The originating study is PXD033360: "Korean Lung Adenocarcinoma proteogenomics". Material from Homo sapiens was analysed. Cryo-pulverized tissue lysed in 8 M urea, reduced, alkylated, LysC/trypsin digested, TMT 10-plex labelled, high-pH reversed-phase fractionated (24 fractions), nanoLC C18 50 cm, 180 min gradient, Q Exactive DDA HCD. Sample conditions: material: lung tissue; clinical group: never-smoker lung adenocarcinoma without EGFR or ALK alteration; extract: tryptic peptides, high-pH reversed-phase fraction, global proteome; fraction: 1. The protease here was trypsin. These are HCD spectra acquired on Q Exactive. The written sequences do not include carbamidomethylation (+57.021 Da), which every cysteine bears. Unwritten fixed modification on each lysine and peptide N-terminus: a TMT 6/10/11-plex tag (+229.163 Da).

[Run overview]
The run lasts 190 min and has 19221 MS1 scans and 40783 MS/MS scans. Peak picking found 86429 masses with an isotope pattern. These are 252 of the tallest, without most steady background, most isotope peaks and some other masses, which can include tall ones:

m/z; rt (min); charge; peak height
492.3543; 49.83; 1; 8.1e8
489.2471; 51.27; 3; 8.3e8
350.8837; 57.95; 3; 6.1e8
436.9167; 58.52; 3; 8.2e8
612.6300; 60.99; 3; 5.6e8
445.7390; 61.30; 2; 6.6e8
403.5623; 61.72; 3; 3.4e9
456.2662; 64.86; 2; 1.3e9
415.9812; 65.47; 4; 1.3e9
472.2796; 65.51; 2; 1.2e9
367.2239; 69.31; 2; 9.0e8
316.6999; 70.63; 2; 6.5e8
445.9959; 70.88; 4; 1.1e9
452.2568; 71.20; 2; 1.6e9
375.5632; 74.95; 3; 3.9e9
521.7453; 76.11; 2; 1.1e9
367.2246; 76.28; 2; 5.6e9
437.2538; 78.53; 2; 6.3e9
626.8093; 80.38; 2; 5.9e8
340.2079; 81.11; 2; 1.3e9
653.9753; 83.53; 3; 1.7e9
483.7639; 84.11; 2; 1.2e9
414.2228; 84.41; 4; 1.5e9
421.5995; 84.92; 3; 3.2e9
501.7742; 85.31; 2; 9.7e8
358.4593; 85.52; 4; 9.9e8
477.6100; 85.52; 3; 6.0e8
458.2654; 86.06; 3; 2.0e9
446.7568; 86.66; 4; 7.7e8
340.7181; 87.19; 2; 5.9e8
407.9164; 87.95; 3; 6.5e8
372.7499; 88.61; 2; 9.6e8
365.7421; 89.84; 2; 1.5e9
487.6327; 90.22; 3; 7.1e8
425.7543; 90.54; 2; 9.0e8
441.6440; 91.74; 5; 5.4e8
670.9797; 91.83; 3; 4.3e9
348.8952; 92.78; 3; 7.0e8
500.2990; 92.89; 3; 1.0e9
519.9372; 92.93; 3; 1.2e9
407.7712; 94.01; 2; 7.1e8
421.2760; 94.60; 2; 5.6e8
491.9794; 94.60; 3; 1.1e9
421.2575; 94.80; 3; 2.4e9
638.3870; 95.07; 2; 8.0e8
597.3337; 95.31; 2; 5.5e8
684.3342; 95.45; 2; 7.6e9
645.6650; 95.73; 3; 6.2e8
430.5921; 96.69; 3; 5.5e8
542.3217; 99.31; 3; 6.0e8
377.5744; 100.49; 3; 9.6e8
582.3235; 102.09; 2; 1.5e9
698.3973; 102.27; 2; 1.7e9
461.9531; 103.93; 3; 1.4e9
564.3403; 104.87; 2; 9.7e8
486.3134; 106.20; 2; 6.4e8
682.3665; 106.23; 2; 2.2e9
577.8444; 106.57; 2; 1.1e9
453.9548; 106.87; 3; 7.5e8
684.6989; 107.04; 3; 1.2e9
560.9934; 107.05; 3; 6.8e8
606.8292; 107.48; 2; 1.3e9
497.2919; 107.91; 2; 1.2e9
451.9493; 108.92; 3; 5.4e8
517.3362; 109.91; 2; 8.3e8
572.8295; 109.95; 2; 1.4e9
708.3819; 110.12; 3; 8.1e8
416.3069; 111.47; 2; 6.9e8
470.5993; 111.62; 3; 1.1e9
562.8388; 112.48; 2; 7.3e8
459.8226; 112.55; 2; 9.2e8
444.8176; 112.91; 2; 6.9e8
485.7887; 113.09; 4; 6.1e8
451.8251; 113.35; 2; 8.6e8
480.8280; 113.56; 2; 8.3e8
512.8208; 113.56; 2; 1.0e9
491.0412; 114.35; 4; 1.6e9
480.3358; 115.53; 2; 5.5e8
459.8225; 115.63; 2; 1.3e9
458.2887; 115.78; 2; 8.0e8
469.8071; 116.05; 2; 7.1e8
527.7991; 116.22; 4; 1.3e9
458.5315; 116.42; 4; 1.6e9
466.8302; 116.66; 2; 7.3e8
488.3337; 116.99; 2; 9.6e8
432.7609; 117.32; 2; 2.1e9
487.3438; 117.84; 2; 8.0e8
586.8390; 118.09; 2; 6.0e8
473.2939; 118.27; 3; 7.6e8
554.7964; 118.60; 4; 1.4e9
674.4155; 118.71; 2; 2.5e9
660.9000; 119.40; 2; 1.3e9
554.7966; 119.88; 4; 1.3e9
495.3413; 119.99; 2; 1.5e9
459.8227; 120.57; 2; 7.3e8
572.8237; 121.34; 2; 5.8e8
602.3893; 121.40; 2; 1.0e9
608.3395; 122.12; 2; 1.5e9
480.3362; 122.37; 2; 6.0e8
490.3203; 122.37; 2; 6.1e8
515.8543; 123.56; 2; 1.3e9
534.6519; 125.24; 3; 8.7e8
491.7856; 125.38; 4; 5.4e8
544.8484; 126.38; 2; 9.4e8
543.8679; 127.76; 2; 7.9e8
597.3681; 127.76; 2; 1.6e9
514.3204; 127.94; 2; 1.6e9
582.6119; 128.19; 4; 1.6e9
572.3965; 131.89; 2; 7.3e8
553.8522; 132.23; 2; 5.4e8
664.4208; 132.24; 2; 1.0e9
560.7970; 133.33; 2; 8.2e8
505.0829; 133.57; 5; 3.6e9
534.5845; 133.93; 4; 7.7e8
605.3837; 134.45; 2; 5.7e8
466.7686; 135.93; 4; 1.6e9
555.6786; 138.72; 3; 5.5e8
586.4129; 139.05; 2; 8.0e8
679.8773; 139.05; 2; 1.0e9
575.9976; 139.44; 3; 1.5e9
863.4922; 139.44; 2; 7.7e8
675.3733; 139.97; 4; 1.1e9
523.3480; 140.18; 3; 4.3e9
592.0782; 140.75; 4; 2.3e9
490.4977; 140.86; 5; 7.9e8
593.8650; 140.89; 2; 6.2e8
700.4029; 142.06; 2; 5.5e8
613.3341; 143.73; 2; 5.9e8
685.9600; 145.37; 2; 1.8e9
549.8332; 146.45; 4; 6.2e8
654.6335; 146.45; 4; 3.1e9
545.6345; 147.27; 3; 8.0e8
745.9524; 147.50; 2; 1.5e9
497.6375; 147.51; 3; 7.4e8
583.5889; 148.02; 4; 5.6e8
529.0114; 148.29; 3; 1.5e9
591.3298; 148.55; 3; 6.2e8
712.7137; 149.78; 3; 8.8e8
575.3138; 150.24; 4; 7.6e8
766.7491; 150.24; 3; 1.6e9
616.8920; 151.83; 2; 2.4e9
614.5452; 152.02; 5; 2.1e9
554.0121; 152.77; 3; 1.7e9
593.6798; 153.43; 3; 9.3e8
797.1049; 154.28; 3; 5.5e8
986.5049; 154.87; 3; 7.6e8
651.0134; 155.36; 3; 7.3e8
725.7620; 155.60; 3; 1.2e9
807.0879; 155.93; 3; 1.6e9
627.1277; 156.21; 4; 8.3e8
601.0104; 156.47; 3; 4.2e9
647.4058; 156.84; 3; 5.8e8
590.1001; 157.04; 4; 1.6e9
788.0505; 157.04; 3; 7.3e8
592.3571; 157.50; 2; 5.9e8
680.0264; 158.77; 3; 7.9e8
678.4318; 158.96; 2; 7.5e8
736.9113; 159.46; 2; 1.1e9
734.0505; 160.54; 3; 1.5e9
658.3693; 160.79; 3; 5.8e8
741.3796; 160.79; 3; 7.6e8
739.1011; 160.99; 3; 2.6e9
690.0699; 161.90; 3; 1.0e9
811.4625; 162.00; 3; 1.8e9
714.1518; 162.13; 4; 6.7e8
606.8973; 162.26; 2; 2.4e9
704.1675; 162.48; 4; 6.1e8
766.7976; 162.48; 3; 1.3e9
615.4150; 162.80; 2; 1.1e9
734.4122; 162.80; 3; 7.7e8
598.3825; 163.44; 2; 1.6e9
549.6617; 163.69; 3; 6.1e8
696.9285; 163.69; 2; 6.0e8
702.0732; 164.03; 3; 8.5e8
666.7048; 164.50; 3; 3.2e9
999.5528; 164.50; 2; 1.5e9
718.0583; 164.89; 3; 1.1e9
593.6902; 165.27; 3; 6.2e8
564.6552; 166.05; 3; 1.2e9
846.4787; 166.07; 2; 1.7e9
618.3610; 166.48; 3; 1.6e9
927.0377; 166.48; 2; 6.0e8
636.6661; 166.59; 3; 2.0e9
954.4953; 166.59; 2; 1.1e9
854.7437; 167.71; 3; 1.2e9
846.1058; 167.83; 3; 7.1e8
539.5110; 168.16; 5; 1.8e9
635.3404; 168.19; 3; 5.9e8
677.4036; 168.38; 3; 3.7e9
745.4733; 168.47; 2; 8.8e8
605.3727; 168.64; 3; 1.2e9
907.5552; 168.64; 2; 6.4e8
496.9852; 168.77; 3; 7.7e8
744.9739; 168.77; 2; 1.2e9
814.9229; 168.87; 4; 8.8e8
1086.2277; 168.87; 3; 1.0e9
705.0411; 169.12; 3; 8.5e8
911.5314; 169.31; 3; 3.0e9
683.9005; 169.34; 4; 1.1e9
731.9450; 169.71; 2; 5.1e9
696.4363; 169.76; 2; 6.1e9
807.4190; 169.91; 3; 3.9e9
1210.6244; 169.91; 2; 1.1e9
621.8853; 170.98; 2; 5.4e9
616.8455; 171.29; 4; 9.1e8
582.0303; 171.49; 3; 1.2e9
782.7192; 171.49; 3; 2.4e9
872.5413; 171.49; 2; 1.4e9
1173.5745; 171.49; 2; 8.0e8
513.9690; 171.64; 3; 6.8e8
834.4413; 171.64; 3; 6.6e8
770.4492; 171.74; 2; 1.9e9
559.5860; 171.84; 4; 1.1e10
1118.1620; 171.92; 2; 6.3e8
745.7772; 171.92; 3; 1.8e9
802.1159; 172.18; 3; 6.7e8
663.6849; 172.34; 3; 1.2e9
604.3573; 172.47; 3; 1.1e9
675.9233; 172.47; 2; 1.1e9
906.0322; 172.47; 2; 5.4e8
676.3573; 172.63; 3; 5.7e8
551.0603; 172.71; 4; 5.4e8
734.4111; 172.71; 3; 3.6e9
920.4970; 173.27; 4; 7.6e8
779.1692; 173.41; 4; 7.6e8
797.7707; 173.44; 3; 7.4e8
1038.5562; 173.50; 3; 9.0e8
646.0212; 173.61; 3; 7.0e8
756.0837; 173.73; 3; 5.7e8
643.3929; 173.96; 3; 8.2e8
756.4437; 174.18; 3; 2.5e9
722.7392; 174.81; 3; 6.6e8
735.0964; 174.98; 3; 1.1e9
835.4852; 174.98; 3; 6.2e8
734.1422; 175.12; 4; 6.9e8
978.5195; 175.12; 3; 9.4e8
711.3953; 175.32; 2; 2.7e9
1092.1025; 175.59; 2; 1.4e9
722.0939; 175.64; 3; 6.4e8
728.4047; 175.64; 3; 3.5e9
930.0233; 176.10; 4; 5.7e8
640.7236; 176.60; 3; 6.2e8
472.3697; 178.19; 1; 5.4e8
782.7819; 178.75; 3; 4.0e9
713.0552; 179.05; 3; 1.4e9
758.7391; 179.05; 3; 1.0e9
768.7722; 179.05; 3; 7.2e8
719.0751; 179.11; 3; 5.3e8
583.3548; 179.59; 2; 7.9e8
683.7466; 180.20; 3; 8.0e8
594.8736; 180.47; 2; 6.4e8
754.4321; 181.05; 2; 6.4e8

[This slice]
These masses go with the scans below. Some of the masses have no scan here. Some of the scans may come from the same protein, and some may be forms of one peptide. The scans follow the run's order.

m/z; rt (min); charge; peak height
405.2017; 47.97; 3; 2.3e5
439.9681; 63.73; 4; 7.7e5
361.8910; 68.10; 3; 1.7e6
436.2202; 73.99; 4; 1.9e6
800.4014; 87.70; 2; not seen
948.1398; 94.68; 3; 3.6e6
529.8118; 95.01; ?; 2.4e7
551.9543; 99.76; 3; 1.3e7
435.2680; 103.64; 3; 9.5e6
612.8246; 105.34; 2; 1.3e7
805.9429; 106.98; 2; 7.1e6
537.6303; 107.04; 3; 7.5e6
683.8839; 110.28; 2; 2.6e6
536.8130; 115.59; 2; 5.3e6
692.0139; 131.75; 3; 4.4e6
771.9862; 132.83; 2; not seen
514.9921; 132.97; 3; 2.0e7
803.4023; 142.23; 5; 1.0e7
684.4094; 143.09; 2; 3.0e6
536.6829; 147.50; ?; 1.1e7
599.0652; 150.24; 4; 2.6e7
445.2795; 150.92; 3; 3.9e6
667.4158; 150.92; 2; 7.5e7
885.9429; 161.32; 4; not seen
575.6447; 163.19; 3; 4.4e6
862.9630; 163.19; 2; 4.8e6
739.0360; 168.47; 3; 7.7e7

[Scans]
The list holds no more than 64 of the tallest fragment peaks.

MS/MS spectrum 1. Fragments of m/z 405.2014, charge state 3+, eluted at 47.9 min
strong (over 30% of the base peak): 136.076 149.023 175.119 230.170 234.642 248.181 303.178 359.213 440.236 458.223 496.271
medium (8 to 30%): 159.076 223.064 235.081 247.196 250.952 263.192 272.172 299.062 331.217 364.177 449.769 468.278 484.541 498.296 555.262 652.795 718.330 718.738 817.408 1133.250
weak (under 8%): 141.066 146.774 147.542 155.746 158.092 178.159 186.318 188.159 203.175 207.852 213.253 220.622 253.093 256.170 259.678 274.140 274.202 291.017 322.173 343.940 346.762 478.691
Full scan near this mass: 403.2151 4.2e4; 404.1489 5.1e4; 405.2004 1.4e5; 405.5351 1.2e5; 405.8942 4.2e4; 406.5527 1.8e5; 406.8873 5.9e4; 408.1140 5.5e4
Annotated peaks:
- 175.119: y1 +R
- 303.178: y2 +Q
- 440.236: y3 +H
- 220.622: y3(2+)
- 555.262: y4 +D
- 718.330: y5 +Y
- 359.213: b1 +E
- 496.271: b2 +H
- 158.092: y1-NH3
- 331.217: a1
- 468.278: a2
- 253.093: int. DH
- 136.076: immonium Y
- 230.170: tag ion
Putative peptide: EHYDHQR (confidence 99%)

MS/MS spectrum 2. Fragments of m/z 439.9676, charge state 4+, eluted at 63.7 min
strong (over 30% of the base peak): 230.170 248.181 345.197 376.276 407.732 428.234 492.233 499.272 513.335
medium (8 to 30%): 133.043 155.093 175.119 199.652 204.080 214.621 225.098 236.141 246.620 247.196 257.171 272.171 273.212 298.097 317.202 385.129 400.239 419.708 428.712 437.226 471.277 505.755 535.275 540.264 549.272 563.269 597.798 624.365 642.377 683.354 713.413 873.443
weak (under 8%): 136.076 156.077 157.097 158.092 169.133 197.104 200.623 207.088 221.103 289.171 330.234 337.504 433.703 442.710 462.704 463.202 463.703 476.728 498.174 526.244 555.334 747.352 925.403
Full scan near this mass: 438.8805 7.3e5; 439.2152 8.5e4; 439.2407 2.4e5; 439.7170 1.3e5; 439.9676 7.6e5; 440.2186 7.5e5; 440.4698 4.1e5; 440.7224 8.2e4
Annotated peaks:
- 376.276: y1 +K
- 513.335: y2 +H
- 257.171: y2(2+)
- 642.377: y3 +E
- 713.413: y4 +A
- 873.443: y5 +C
- 437.226: y5(2+)
- 505.755: y6(2+) +H
- 337.504: y6(3+)
- 549.272: y7(2+) +S
- 597.798: y8(2+) +P
- 345.197: b1 +D
- 492.233: b2 +M(+15.99)
- 563.269: b3 +A
- 747.352: b5 +PS
- 442.710: b6(2+) +H
- 624.365: y3-H2O
- 428.712: y5-NH3(2+)
- 540.264: y7-H2O(2+)
- 428.234: b2-CH4SO
- 499.272: b3-CH4SO
- 683.354: b5-CH4SO
- 433.703: b6-H2O(2+)
- 317.202: a1
- 535.275: a3
- 197.104: int. SH-CO
- 207.088: int. SH-H2O
- 225.098: int. SH
- 298.097: int. HC
- 385.129: int. SHC
- 498.174: int. HCAE
- 133.043: immonium C(cam)
- 230.170: tag ion
Putative peptide: DM(+15.99)APSHCAEHK (confidence 99%)

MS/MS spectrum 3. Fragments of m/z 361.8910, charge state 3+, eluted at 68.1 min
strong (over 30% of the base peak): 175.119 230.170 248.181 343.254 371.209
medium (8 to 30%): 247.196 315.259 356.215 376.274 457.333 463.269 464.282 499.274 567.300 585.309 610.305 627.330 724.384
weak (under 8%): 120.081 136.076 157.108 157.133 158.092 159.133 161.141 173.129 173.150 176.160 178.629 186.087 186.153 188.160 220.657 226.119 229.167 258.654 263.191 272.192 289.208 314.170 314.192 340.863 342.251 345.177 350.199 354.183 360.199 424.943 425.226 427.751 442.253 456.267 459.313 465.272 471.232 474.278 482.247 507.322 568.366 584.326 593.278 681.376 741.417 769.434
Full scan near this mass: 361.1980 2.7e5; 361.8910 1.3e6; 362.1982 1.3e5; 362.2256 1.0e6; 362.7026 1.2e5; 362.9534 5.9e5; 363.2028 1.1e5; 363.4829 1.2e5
Annotated peaks:
- 175.119: y1 +R
- 258.654: y4(2+) +GQR
- 741.417: y6 +PQ
- 371.209: y6(2+)
- 343.254: b1 +L
- 568.366: b3 +PQ
- 157.108: y1-H2O
- 158.092: y1-NH3
- 314.192: y2-NH3
- 442.253: y3-NH3
- 499.274: y4-NH3
- 627.330: y5-NH3
- 314.170: y5-NH3(2+)
- 724.384: y6-NH3
- 315.259: a1
- 356.215: prec-NH3(3+)
- 186.087: int. QG
- 226.119: int. PQ
- 567.300: int. PQGQR
- 230.170: tag ion
Putative peptide: LPQGQRR (confidence 75%); alternatively none of these (confidence 25%)

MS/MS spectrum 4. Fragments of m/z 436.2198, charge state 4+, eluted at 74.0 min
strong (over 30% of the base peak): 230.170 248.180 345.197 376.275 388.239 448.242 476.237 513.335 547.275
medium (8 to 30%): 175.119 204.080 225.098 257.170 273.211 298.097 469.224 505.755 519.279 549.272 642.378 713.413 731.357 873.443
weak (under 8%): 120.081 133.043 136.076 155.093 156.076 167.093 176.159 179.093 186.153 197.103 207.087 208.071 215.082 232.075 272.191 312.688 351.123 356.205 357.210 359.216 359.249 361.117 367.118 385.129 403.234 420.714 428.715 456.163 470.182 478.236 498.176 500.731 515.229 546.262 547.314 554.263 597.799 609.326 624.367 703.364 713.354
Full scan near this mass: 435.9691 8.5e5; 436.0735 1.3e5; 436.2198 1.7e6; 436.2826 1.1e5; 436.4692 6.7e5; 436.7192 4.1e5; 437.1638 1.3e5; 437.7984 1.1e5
Annotated peaks:
- 376.275: y1 +K
- 513.335: y2 +H
- 257.170: y2(2+)
- 642.378: y3 +E
- 713.413: y4 +A
- 357.210: y4(2+)
- 873.443: y5 +C
- 505.755: y6(2+) +H
- 549.272: y7(2+) +S
- 597.799: y8(2+) +P
- 345.197: b1 +D
- 476.237: b2 +M
- 547.275: b3 +A
- 731.357: b5 +PS
- 359.249: y1-NH3
- 624.367: y3-H2O
- 312.688: y3-H2O(2+)
- 428.715: y5-NH3(2+)
- 713.354: b5-H2O
- 448.242: a2
- 519.279: a3
- 703.364: a5
- 197.103: int. SH-CO
- 204.080: int. CA-CO
- 207.087: int. SH-H2O
- 225.098: int. SH
- 232.075: int. CA
- 298.097: int. HC
- 361.117: int. CAE
- 367.118: int. SHC-H2O
- 385.129: int. SHC
- 456.163: int. SHCA
- 498.176: int. HCAE
- 133.043: immonium C(cam)
- 230.170: tag ion
Putative peptide: DMAPSHCAEHK picked at isotope +1 (confidence 99%)

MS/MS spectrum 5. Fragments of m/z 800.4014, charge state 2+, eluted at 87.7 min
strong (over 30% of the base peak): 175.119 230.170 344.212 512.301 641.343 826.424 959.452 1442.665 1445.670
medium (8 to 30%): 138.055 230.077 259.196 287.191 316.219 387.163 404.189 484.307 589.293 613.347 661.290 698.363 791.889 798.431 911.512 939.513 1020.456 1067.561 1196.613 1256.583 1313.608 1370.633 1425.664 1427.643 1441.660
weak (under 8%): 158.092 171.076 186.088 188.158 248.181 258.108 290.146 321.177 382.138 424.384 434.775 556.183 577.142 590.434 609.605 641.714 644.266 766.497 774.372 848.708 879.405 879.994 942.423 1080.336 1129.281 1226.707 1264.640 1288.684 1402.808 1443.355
Annotated peaks:
- 175.119: y1 +R
- 290.146: y2 +D
- 404.189: y3 +N
- 661.290: y5 +QE
- 774.372: y6 +L
- 959.452: y8 +GQ
- 1256.583: y11 +PAE
- 1313.608: y12 +G
- 287.191: b1 +G
- 344.212: b2 +G
- 512.301: b4 +PA
- 641.343: b5 +E
- 698.363: b6 +G
- 826.424: b7 +Q
- 939.513: b8 +L
- 1067.561: b9 +Q
- 1196.613: b10 +E
- 1425.664: b12 +ND
- 158.092: y1-NH3
- 387.163: y3-NH3
- 644.266: y5-NH3
- 942.423: y8-NH3
- 259.196: a1
- 316.219: a2
- 484.307: a4
- 613.347: a5
- 798.431: a7
- 911.512: a8
- 791.889: prec-NH3(2+)
- 186.088: int. GQ
- 230.077: int. ND
- 258.108: int. QE
- 230.170: tag ion
Putative peptide: GGPAEGQLQENDR (confidence 99%)

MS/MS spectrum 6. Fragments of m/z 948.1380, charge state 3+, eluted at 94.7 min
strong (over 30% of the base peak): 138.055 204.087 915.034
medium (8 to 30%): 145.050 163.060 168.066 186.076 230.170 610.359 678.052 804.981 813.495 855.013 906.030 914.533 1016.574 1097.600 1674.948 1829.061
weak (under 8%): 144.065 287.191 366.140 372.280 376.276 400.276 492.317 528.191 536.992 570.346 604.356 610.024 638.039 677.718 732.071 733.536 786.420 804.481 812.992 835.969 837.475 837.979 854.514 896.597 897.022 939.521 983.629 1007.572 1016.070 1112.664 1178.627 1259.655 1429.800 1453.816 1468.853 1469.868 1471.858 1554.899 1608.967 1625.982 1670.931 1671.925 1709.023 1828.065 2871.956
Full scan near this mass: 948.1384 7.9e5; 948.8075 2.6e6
Annotated peaks:
- 376.276: y1 +K
- 733.536: y2 +K
- 896.597: y3 +Y
- 983.629: y4 +S
- 492.317: y4(2+)
- 1112.664: y5 +E
- 287.191: b1 +G
- 400.276: b2 +I
- 372.280: a2
- 138.055: HexNAc fragment
- 144.065: HexNAc fragment
- 168.066: HexNAc-2H2O
- 186.076: HexNAc-H2O
- 204.087: HexNAc
- 366.140: HexHexNAc
- 528.191: Hex2HexNAc
- 610.359: Y1(3+)
- 678.052: Y2(3+)
- 732.071: Y3(3+)
- 813.495: Y0(2+)
- 915.034: Y1(2+)
- 1016.574: Y2(2+)
- 1097.600: Y3(2+)
- 1178.627: Y4(2+)
- 1259.655: Y5(2+)
- 1625.982: Y0
- 1829.061: Y1
- 230.170: tag ion
Putative peptide: GIN(+1216.42)ESYKK (confidence 90%)

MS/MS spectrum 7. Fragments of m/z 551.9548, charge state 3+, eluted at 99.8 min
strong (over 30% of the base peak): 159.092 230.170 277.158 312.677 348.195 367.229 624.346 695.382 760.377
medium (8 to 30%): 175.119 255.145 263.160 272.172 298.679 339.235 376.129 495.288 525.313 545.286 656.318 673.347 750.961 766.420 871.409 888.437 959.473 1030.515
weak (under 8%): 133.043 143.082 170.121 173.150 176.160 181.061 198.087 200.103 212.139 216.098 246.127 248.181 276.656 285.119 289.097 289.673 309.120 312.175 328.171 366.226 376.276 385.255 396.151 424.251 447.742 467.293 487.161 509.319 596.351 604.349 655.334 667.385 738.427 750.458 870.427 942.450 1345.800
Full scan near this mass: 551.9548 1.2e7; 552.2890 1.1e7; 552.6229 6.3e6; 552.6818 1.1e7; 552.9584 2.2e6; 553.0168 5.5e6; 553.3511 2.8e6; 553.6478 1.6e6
Annotated peaks:
- 175.119: y1 +R
- 272.172: y2 +P
- 385.255: y3 +L
- 545.286: y4 +C
- 673.347: y5 +Q
- 760.377: y6 +S
- 888.437: y7 +Q
- 959.473: y8 +A
- 1030.515: y9 +A
- 367.229: b1 +H
- 277.158: b2(2+) +W
- 624.346: b3 +A
- 312.677: b3(2+)
- 695.382: b4 +A
- 348.195: b4(2+)
- 766.420: b5 +A
- 447.742: b6(2+) +Q
- 255.145: y2-NH3
- 656.318: y5-NH3
- 870.427: y7-H2O
- 871.409: y7-NH3
- 942.450: y8-NH3
- 339.235: a1
- 525.313: a2
- 596.351: a3
- 667.385: a4
- 738.427: a5
- 143.082: int. AA
- 198.087: int. QS-H2O
- 200.103: int. AQ
- 216.098: int. QS
- 289.097: int. QC
- 376.129: int. SQC
- 133.043: immonium C(cam)
- 159.092: immonium W
- 230.170: tag ion
Putative peptide: HWAAAQSQCLPR (confidence 99%)

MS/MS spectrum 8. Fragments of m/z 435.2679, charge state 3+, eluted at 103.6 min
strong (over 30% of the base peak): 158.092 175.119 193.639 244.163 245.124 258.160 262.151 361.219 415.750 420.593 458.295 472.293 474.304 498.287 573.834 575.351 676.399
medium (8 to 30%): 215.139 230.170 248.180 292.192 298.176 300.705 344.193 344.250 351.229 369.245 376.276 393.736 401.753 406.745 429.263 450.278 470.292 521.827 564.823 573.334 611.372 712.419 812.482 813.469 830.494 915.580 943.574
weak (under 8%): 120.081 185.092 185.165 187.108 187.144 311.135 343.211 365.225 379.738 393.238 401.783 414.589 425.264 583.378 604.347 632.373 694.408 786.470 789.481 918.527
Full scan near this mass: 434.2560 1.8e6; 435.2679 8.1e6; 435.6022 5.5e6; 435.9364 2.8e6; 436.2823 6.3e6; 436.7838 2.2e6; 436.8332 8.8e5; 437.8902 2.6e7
Annotated peaks:
- 175.119: y1 +R
- 262.151: y2 +S
- 361.219: y3 +V
- 474.304: y4 +L
- 575.351: y5 +T
- 676.399: y6 +T
- 789.481: y7 +I
- 918.527: y8 +E
- 193.639: b1(2+) +R
- 258.160: b2(2+) +E
- 365.225: b4(2+) +IT
- 830.494: b5 +T
- 415.750: b5(2+)
- 943.574: b6 +L
- 472.293: b6(2+)
- 521.827: b7(2+) +V
- 158.092: y1-NH3
- 245.124: y2-NH3
- 343.211: y3-H2O
- 344.193: y3-NH3
- 498.287: b2-NH3
- 611.372: b3-NH3
- 712.419: b4-NH3
- 812.482: b5-H2O
- 813.469: b5-NH3
- 406.745: b5-H2O(2+)
- 915.580: a6
- 429.263: prec-H2O(3+)
- 187.108: int. VS
- 187.144: int. IT-CO
- 215.139: int. IT
- 230.170: tag ion
Putative peptide: REITTLVSR (confidence 99%)

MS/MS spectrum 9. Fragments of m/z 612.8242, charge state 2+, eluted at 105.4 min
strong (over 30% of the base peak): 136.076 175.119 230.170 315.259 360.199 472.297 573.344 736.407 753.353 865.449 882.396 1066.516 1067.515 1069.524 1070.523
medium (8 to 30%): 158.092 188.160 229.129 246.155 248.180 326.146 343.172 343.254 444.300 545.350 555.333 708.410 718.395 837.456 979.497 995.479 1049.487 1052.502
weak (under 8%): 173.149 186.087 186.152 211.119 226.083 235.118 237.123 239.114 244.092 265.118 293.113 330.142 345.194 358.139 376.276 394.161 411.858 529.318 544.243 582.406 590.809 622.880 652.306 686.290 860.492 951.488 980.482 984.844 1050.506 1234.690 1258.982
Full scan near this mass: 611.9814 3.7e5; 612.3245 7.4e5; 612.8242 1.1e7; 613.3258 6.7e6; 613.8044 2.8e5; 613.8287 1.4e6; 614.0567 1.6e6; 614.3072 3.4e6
Annotated peaks:
- 175.119: y1 +R
- 246.155: y2 +A
- 360.199: y3 +N
- 652.306: y5 +YE
- 753.353: y6 +T
- 882.396: y7 +E
- 343.254: b1 +L
- 472.297: b2 +E
- 573.344: b3 +T
- 736.407: b4 +Y
- 865.449: b5 +E
- 979.497: b6 +N
- 158.092: y1-NH3
- 229.129: y2-NH3
- 343.172: y3-NH3
- 555.333: b3-H2O
- 718.395: b4-H2O
- 315.259: a1
- 444.300: a2
- 545.350: a3
- 708.410: a4
- 837.456: a5
- 186.087: int. NA
- 226.083: int. EN-H2O
- 237.123: int. TY-CO
- 244.092: int. EN
- 265.118: int. TY
- 293.113: int. YE
- 394.161: int. ETY
- 136.076: immonium Y
- 230.170: tag ion
Putative peptide: LETYENAR (confidence 99%)

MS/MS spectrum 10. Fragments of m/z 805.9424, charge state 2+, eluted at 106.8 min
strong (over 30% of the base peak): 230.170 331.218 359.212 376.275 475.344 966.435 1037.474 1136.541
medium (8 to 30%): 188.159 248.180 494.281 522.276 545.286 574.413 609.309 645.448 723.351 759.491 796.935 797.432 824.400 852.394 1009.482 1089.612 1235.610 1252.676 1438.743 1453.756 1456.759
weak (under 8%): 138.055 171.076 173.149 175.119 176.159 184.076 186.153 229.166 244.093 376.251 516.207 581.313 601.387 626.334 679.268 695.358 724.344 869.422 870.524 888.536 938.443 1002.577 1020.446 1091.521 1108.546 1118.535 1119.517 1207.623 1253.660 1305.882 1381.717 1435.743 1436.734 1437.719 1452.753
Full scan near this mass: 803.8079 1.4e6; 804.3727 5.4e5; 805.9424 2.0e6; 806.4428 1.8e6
Annotated peaks:
- 376.275: y1 +K
- 475.344: y2 +V
- 574.413: y3 +V
- 645.448: y4 +A
- 759.491: y5 +N
- 888.536: y6 +E
- 1002.577: y7 +N
- 1089.612: y8 +S
- 1252.676: y9 +Y
- 359.212: b1 +E
- 522.276: b2 +Y
- 609.309: b3 +S
- 723.351: b4 +N
- 852.394: b5 +E
- 966.435: b6 +N
- 1037.474: b7 +A
- 1136.541: b8 +V
- 1235.610: b9 +V
- 870.524: y6-H2O
- 1020.446: b7-NH3
- 1118.535: b8-H2O
- 1119.517: b8-NH3
- 331.218: a1
- 494.281: a2
- 581.313: a3
- 695.358: a4
- 824.400: a5
- 938.443: a6
- 1009.482: a7
- 1108.546: a8
- 1207.623: a9
- 796.935: prec-H2O(2+)
- 797.432: prec-NH3(2+)
- 244.093: int. NE
- 230.170: tag ion
Putative peptide: EYSNENAVVK (confidence 99%)

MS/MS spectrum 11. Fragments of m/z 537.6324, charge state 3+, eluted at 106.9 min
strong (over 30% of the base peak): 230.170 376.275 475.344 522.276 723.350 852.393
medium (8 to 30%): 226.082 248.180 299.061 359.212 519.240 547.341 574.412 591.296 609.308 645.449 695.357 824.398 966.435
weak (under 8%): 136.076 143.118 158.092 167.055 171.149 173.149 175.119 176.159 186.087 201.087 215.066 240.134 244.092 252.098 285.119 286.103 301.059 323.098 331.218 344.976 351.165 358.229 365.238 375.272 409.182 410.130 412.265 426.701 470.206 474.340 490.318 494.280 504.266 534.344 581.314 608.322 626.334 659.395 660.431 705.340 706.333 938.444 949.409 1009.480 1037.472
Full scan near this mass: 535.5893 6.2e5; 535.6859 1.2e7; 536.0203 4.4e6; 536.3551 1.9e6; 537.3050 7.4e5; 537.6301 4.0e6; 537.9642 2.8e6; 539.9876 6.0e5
The same neutral mass as scan 10, in a different charge state and at about the same time. Recurring here: that scan's b4, b5, b6, b7, y1, y2, y3 and y4.
Annotated peaks:
- 376.275: y1 +K
- 475.344: y2 +V
- 574.412: y3 +V
- 645.449: y4 +A
- 359.212: b1 +E
- 522.276: b2 +Y
- 609.308: b3 +S
- 723.350: b4 +N
- 852.393: b5 +E
- 966.435: b6 +N
- 1037.472: b7 +A
- 504.266: b2-H2O
- 591.296: b3-H2O
- 705.340: b4-H2O
- 949.409: b6-NH3
- 331.218: a1
- 494.280: a2
- 581.314: a3
- 695.357: a4
- 824.398: a5
- 938.444: a6
- 1009.480: a7
- 158.092: int. NA-CO
- 186.087: int. NA
- 226.082: int. NE-H2O
- 244.092: int. NE
- 136.076: immonium Y
- 230.170: tag ion
Putative peptide: EYSNENAVVK (confidence 99%)

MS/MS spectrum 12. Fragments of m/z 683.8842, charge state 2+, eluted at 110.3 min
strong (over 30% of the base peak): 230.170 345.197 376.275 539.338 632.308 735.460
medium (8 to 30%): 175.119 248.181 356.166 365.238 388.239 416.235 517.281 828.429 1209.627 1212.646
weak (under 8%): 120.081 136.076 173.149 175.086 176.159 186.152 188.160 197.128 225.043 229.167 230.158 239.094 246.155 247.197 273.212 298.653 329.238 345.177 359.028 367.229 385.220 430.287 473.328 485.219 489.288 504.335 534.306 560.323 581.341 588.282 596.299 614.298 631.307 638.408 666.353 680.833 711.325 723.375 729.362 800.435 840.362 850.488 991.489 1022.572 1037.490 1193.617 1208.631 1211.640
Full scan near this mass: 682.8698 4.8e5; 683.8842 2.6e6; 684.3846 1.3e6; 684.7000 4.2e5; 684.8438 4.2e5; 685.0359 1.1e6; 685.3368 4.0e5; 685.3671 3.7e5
Annotated peaks:
- 376.275: y1 +K
- 539.338: y2 +Y
- 638.408: y3 +V
- 735.460: y4 +P
- 850.488: y5 +D
- 1022.572: y7 +AT
- 345.197: b1 +D
- 416.235: b2 +A
- 517.281: b3 +T
- 632.308: b4 +D
- 729.362: b5 +P
- 828.429: b6 +V
- 991.489: b7 +Y
- 614.298: b4-H2O
- 388.239: a2
- 489.288: a3
- 800.435: a6
- 197.128: int. PV
- 136.076: immonium Y
- 230.170: tag ion
Putative peptide: DATDPVYK (confidence 99%)

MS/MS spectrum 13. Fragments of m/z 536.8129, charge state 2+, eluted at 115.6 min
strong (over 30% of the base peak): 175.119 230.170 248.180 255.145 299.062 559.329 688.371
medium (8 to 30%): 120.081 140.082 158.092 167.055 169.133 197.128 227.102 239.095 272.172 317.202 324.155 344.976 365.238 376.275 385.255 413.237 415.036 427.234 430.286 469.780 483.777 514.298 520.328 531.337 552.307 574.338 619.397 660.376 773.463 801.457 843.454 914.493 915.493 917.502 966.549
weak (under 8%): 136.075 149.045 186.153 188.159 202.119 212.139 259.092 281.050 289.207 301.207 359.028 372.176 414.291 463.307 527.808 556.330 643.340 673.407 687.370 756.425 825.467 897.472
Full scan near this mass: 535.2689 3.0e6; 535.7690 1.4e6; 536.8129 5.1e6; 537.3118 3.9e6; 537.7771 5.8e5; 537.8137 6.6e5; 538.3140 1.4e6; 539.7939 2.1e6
Annotated peaks:
- 175.119: y1 +R
- 272.172: y2 +P
- 385.255: y3 +I
- 514.298: y4 +E
- 643.340: y5 +E
- 756.425: y6 +L
- 317.202: b1 +S
- 430.286: b2 +L
- 559.329: b3 +E
- 688.371: b4 +E
- 801.457: b5 +I
- 158.092: y1-NH3
- 255.145: y2-NH3
- 289.207: a1
- 531.337: a3
- 660.376: a4
- 773.463: a5
- 527.808: prec-H2O(2+)
- 372.176: int. LEE
- 230.170: tag ion
Putative peptide: SLEEIPR (confidence 99%)

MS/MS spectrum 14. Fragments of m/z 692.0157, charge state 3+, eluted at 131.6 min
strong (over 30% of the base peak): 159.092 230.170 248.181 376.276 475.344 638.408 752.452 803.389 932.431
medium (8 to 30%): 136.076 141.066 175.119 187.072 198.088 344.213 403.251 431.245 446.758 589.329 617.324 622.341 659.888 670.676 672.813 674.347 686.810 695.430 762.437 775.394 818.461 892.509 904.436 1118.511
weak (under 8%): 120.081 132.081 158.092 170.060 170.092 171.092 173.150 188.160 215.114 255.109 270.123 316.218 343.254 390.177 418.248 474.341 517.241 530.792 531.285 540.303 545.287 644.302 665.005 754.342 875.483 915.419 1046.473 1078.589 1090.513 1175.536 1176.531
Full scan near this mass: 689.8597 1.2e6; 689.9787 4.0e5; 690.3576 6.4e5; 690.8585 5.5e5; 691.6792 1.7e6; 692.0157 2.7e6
Annotated peaks:
- 376.276: y1 +K
- 475.344: y2 +V
- 638.408: y3 +Y
- 695.430: y4 +G
- 752.452: y5 +G
- 344.213: b1 +N
- 431.245: b2 +S
- 617.324: b3 +W
- 674.347: b4 +G
- 803.389: b5 +E
- 932.431: b6 +E
- 1118.511: b7 +W
- 1175.536: b8 +G
- 892.509: y7-CH4SO
- 1078.589: y8-CH4SO
- 316.218: a1
- 403.251: a2
- 589.329: a3
- 775.394: a5
- 904.436: a6
- 1090.513: a7
- 670.676: prec-CH4SO(3+)
- 187.072: int. GE
- 136.076: immonium Y
- 159.092: immonium W
- 230.170: tag ion
- 1176.531: b8 13C
Putative peptide: NSWGEEWGM(+15.99)GGYVK (confidence 90%)

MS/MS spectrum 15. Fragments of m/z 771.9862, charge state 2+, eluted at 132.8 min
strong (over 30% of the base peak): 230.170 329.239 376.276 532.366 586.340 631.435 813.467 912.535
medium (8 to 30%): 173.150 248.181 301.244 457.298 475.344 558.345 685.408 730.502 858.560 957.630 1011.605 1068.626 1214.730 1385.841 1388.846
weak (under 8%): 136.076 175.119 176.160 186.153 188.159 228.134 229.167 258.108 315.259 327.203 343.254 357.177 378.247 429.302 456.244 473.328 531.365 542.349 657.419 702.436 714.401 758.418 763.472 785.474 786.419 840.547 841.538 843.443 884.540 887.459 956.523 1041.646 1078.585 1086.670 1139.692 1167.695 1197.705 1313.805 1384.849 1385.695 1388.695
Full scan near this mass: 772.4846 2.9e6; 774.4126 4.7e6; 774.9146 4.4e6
Annotated peaks:
- 376.276: y1 +K
- 475.344: y2 +V
- 532.366: y3 +G
- 631.435: y4 +V
- 730.502: y5 +V
- 858.560: y6 +Q
- 957.630: y7 +V
- 1086.670: y8 +E
- 1214.730: y9 +Q
- 329.239: b1 +V
- 457.298: b2 +Q
- 586.340: b3 +E
- 685.408: b4 +V
- 813.467: b5 +Q
- 912.535: b6 +V
- 1011.605: b7 +V
- 1068.626: b8 +G
- 1167.695: b9 +V
- 841.538: y6-NH3
- 1197.705: y9-NH3
- 301.244: a1
- 429.302: a2
- 558.345: a3
- 785.474: a5
- 884.540: a6
- 1139.692: a9
- 763.472: prec-NH3(2+)
- 228.134: int. VQ
- 258.108: int. QE
- 327.203: int. VQV
- 357.177: int. QEV
- 456.244: int. EVQV
- 230.170: tag ion
Putative peptide: VQEVQVVGVK (confidence 99%)

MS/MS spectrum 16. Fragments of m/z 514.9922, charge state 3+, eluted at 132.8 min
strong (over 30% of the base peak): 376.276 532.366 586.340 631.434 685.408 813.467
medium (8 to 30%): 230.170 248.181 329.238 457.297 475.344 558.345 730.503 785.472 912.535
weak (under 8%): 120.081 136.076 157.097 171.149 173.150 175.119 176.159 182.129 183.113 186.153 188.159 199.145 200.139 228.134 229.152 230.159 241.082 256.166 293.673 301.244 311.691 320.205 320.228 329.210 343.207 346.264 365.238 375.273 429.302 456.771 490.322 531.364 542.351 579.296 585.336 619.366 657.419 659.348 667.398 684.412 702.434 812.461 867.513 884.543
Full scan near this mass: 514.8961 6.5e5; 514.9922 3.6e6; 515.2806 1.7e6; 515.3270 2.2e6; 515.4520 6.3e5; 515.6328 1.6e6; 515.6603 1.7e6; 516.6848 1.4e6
Same neutral mass as scan 15, in a different charge state and at about the same time. Shared peaks include scan 15's b4, b5, b6, y1, y2, y3, y4 and y5.
Annotated peaks:
- 376.276: y1 +K
- 475.344: y2 +V
- 532.366: y3 +G
- 631.434: y4 +V
- 730.503: y5 +V
- 329.238: b1 +V
- 457.297: b2 +Q
- 586.340: b3 +E
- 685.408: b4 +V
- 813.467: b5 +Q
- 912.535: b6 +V
- 667.398: b4-H2O
- 301.244: a1
- 429.302: a2
- 558.345: a3
- 785.472: a5
- 884.543: a6
- 157.097: int. VG
- 171.149: int. VV-CO
- 199.145: int. VV
- 200.139: int. VQ-CO
- 228.134: int. VQ
- 256.166: int. VVG
- 230.170: tag ion
Putative peptide: VQEVQVVGVK (confidence 99%)

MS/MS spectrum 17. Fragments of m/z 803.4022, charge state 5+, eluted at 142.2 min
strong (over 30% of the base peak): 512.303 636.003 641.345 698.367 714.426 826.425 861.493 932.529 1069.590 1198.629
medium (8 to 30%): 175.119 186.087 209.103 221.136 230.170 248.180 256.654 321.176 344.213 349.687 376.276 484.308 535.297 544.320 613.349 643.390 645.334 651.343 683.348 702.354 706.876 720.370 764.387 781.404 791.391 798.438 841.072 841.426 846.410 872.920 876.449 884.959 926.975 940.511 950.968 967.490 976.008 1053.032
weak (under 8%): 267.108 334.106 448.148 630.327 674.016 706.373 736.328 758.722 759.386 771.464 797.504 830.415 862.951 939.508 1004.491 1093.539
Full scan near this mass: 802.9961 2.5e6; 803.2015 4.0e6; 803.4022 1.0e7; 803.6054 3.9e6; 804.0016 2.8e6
Annotated peaks:
- 175.119: y1 +R
- 544.320: y4 +QQL
- 643.390: y5 +V
- 714.426: y6 +A
- 861.493: y7 +F
- 932.529: y8 +A
- 1069.590: y9 +H
- 535.297: y9(2+)
- 1198.629: y10 +E
- 706.373: y12(2+) +NV
- 872.920: y15(2+) +SMD
- 950.968: y17(2+) +GV
- 344.213: b2 +GG
- 512.303: b4 +PA
- 641.345: b5 +E
- 698.367: b6 +G
- 826.425: b7 +Q
- 939.508: b8 +L
- 791.391: b13(2+)
- 876.449: b15(2+) +VA
- 484.308: a4
- 613.349: a5
- 186.087: int. GQ
- 209.103: int. HA
- 267.108: int. EH
- 334.106: int. SMD
- 448.148: int. SMDN
- 230.170: tag ion
- 706.876: y12(2+) 13C
- 940.511: b8 13C
Putative peptide: GGPAEGQLQENDRVAM(+15.99)VNGVSMDNVEHAFAVQQLR picked at isotope +1 (confidence 75%); alternatively GGPAEGQLQENDRVAM(+15.99)VN(+0.98)GVSMDNVEHAFAVQQLR (confidence 20%)
The extra dalton could be deamidation or an isotope peak.

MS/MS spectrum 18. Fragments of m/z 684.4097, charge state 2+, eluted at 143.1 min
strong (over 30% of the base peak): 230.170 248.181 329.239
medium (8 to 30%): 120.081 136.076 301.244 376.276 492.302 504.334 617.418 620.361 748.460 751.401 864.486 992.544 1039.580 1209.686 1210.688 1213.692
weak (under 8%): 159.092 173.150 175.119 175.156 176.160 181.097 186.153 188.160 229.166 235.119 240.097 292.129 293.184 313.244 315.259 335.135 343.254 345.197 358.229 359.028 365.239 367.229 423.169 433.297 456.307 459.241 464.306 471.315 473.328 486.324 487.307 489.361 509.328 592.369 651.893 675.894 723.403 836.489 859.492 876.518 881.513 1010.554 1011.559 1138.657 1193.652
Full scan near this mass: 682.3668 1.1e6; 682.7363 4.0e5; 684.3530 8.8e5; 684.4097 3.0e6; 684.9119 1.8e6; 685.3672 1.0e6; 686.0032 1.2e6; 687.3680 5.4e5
Annotated peaks:
- 376.276: y1 +K
- 504.334: y2 +Q
- 617.418: y3 +L
- 748.460: y4 +M
- 876.518: y5 +Q
- 1039.580: y6 +Y
- 329.239: b1 +V
- 492.302: b2 +Y
- 620.361: b3 +Q
- 751.401: b4 +M
- 864.486: b5 +L
- 992.544: b6 +Q
- 486.324: y2-H2O
- 487.307: y2-NH3
- 859.492: y5-NH3
- 301.244: a1
- 464.306: a2
- 592.369: a3
- 723.403: a4
- 836.489: a5
- 675.894: prec-NH3(2+)
- 292.129: int. YQ
- 423.169: int. YQM
- 136.076: immonium Y
- 230.170: tag ion
Putative peptide: VYQMLQK (confidence 99%)

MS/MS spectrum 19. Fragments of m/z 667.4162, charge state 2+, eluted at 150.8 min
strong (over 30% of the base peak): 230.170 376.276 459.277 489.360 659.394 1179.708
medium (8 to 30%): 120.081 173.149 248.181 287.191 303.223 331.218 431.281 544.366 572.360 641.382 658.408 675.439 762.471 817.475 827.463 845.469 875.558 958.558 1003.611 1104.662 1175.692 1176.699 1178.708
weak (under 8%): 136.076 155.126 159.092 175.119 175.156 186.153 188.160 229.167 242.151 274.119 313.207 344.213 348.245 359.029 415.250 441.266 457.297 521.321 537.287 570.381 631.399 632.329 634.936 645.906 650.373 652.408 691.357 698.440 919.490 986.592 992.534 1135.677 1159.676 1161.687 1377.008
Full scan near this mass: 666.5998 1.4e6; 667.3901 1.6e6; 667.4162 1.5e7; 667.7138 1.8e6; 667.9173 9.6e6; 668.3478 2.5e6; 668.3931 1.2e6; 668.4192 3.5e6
Annotated peaks:
- 376.276: y1 +K
- 489.360: y2 +L
- 675.439: y3 +W
- 762.471: y4 +S
- 875.558: y5 +L
- 1003.611: y6 +Q
- 331.218: b1 +T
- 459.277: b2 +Q
- 572.360: b3 +L
- 659.394: b4 +S
- 845.469: b5 +W
- 958.558: b6 +L
- 986.592: y6-NH3
- 441.266: b2-H2O
- 641.382: b4-H2O
- 827.463: b5-H2O
- 303.223: a1
- 431.281: a2
- 544.366: a3
- 631.399: a4
- 817.475: a5
- 658.408: prec-H2O(2+)
- 242.151: int. QL
- 274.119: int. SW
- 159.092: immonium W
- 230.170: tag ion
Putative peptide: TQLSWLK (confidence 99%)

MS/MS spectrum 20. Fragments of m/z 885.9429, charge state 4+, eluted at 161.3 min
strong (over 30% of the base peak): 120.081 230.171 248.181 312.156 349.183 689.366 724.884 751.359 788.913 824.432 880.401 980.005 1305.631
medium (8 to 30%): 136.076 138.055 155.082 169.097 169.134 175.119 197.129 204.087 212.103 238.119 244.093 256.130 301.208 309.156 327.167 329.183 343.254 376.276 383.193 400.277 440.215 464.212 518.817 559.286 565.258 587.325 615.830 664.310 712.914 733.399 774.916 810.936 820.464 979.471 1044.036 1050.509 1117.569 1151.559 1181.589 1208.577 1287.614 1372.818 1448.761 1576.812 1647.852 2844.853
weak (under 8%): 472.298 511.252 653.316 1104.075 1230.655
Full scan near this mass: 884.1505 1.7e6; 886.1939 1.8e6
Annotated peaks:
- 175.119: y1 +R
- 349.183: y3 +SS
- 464.212: y4 +D
- 565.258: y5 +T
- 751.359: y7 +SV
- 880.401: y8 +E
- 979.471: y9 +V
- 1050.509: y10 +A
- 1151.559: y11 +T
- 1208.577: y12 +G
- 1305.631: y13 +P
- 653.316: y13(2+)
- 343.254: b1 +L
- 472.298: b2 +E
- 587.325: b3 +D
- 1117.569: b8
- 559.286: b8(2+)
- 1230.655: b9 +L
- 615.830: b9(2+)
- 689.366: b10(2+) +F
- 1448.761: b11 +A
- 724.884: b11(2+)
- 1576.812: b12 +Q
- 788.913: b12(2+)
- 1647.852: b13 +A
- 824.432: b13(2+)
- 980.005: b16(2+) +PVD
- 1044.036: b17(2+) +Q
- 1287.614: y13-H2O
- 155.082: int. PG
- 169.097: int. AP
- 169.134: int. PV-CO
- 197.129: int. PV
- 238.119: int. PGT-H2O
- 244.093: int. DQ
- 256.130: int. PGT
- 312.156: int. PVD
- 327.167: int. PGTA
- 329.183: int. GTAV
- 383.193: int. APVD
- 440.215: int. PVDQ
- 120.081: immonium F
- 230.171: tag ion
Putative peptide: LEDRTSGELFAQAPVDQFPGTAVESVTDSSR picked at isotope +2 (confidence 99%)

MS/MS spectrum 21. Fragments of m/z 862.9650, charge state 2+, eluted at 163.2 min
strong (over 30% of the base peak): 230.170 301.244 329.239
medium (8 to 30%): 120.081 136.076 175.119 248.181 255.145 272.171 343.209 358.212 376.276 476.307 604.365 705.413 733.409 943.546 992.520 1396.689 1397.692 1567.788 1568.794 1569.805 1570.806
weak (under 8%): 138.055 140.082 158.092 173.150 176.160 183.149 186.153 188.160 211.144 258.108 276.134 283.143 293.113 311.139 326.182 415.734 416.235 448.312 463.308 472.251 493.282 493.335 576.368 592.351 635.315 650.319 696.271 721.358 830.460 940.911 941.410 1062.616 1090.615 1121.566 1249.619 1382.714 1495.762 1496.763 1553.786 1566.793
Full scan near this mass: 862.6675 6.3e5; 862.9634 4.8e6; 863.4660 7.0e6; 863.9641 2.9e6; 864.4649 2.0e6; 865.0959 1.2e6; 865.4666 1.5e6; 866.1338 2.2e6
Annotated peaks:
- 175.119: y1 +R
- 272.171: y2 +P
- 343.209: y3 +A
- 472.251: y4 +E
- 635.315: y5 +Y
- 992.520: y8 +PLF
- 1121.566: y9 +E
- 1249.619: y10 +Q
- 1396.689: y11 +F
- 329.239: b1 +V
- 476.307: b2 +F
- 604.365: b3 +Q
- 733.409: b4 +E
- 830.460: b5 +P
- 943.546: b6 +L
- 1090.615: b7 +F
- 1382.714: b9 +YE
- 158.092: y1-NH3
- 255.145: y2-NH3
- 326.182: y3-NH3
- 301.244: a1
- 448.312: a2
- 576.368: a3
- 705.413: a4
- 1062.616: a7
- 183.149: int. PL-CO
- 211.144: int. PL
- 258.108: int. QE
- 276.134: int. FQ
- 283.143: int. FY-CO
- 293.113: int. YE
- 311.139: int. FY
- 358.212: int. PLF
- 650.319: int. PLFYE
- 721.358: int. PLFYEA
- 120.081: immonium F
- 136.076: immonium Y
- 230.170: tag ion
- 1397.692: y11 13C
Putative peptide: VFQEPLFYEAPR (confidence 99%)

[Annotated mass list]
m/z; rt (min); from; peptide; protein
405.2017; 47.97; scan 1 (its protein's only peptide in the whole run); EHYDHQR; DPH1 (rests on one peptide)
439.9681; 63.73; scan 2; DM(+15.99)APSHCAEHK; H6PD
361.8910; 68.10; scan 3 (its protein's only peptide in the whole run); LPQGQRR (uncertain); SLC25A10, if the peptide is right (rests on one peptide)
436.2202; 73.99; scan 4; DMAPSHCAEHK picked at isotope +1; H6PD
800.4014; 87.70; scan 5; GGPAEGQLQENDR; TJP1
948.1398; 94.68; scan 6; GIN(+1216.42)ESYKK; PPT1
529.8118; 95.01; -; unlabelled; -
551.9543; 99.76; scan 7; HWAAAQSQCLPR; H6PD
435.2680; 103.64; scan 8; REITTLVSR; H6PD
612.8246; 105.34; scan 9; LETYENAR; PRPF6
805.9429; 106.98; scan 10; EYSNENAVVK; RIPK1
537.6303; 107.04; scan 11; EYSNENAVVK; RIPK1
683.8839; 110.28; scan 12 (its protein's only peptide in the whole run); DATDPVYK; RAPGEF6 (rests on one peptide)
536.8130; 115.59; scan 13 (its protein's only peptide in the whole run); SLEEIPR; CYP27A1 (rests on one peptide)
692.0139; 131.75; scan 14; NSWGEEWGM(+15.99)GGYVK; CTSL
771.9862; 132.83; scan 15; VQEVQVVGVK; ACSF2
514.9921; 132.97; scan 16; VQEVQVVGVK; ACSF2
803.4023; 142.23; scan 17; GGPAEGQLQENDRVAM(+15.99)VNGVSMDNVEHAFAVQQLR picked at isotope +1 (uncertain); TJP1
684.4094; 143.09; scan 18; VYQMLQK; RIPK1
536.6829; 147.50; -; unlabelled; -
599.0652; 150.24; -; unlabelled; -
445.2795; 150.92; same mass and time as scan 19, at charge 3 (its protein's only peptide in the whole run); TQLSWLK; ACP5 (rests on one peptide)
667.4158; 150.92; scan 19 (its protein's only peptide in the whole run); TQLSWLK; ACP5 (rests on one peptide)
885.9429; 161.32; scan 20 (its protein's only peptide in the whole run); LEDRTSGELFAQAPVDQFPGTAVESVTDSSR picked at isotope +2; NECAP2 (rests on one peptide)
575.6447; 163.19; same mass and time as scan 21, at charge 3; VFQEPLFYEAPR; CTSL
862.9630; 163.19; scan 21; VFQEPLFYEAPR; CTSL
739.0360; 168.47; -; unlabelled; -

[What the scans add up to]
- Scans 2, 4, 7 and 8: 3 peptides of GDH/6PGL endoplasmic bifunctional protein (H6PD, O95479). These scans cover residues 89-99, 385-396 and 752-760 of its 791 residues.
- Scans 5 and 17: 2 peptides of Tight junction protein 1 (TJP1, Q07157). These scans cover residues 62-96 of its 1748 residues.
- Scans 10, 11 and 18: 2 peptides of Receptor-interacting serine/threonine-protein kinase 1 (RIPK1, Q13546). These scans cover residues 307-316 and 628-634 of its 671 residues.
- Scans 14 and 21: 2 peptides of Procathepsin L (CTSL, P07711). These scans cover residues 105-116 and 300-313 of its 333 residues.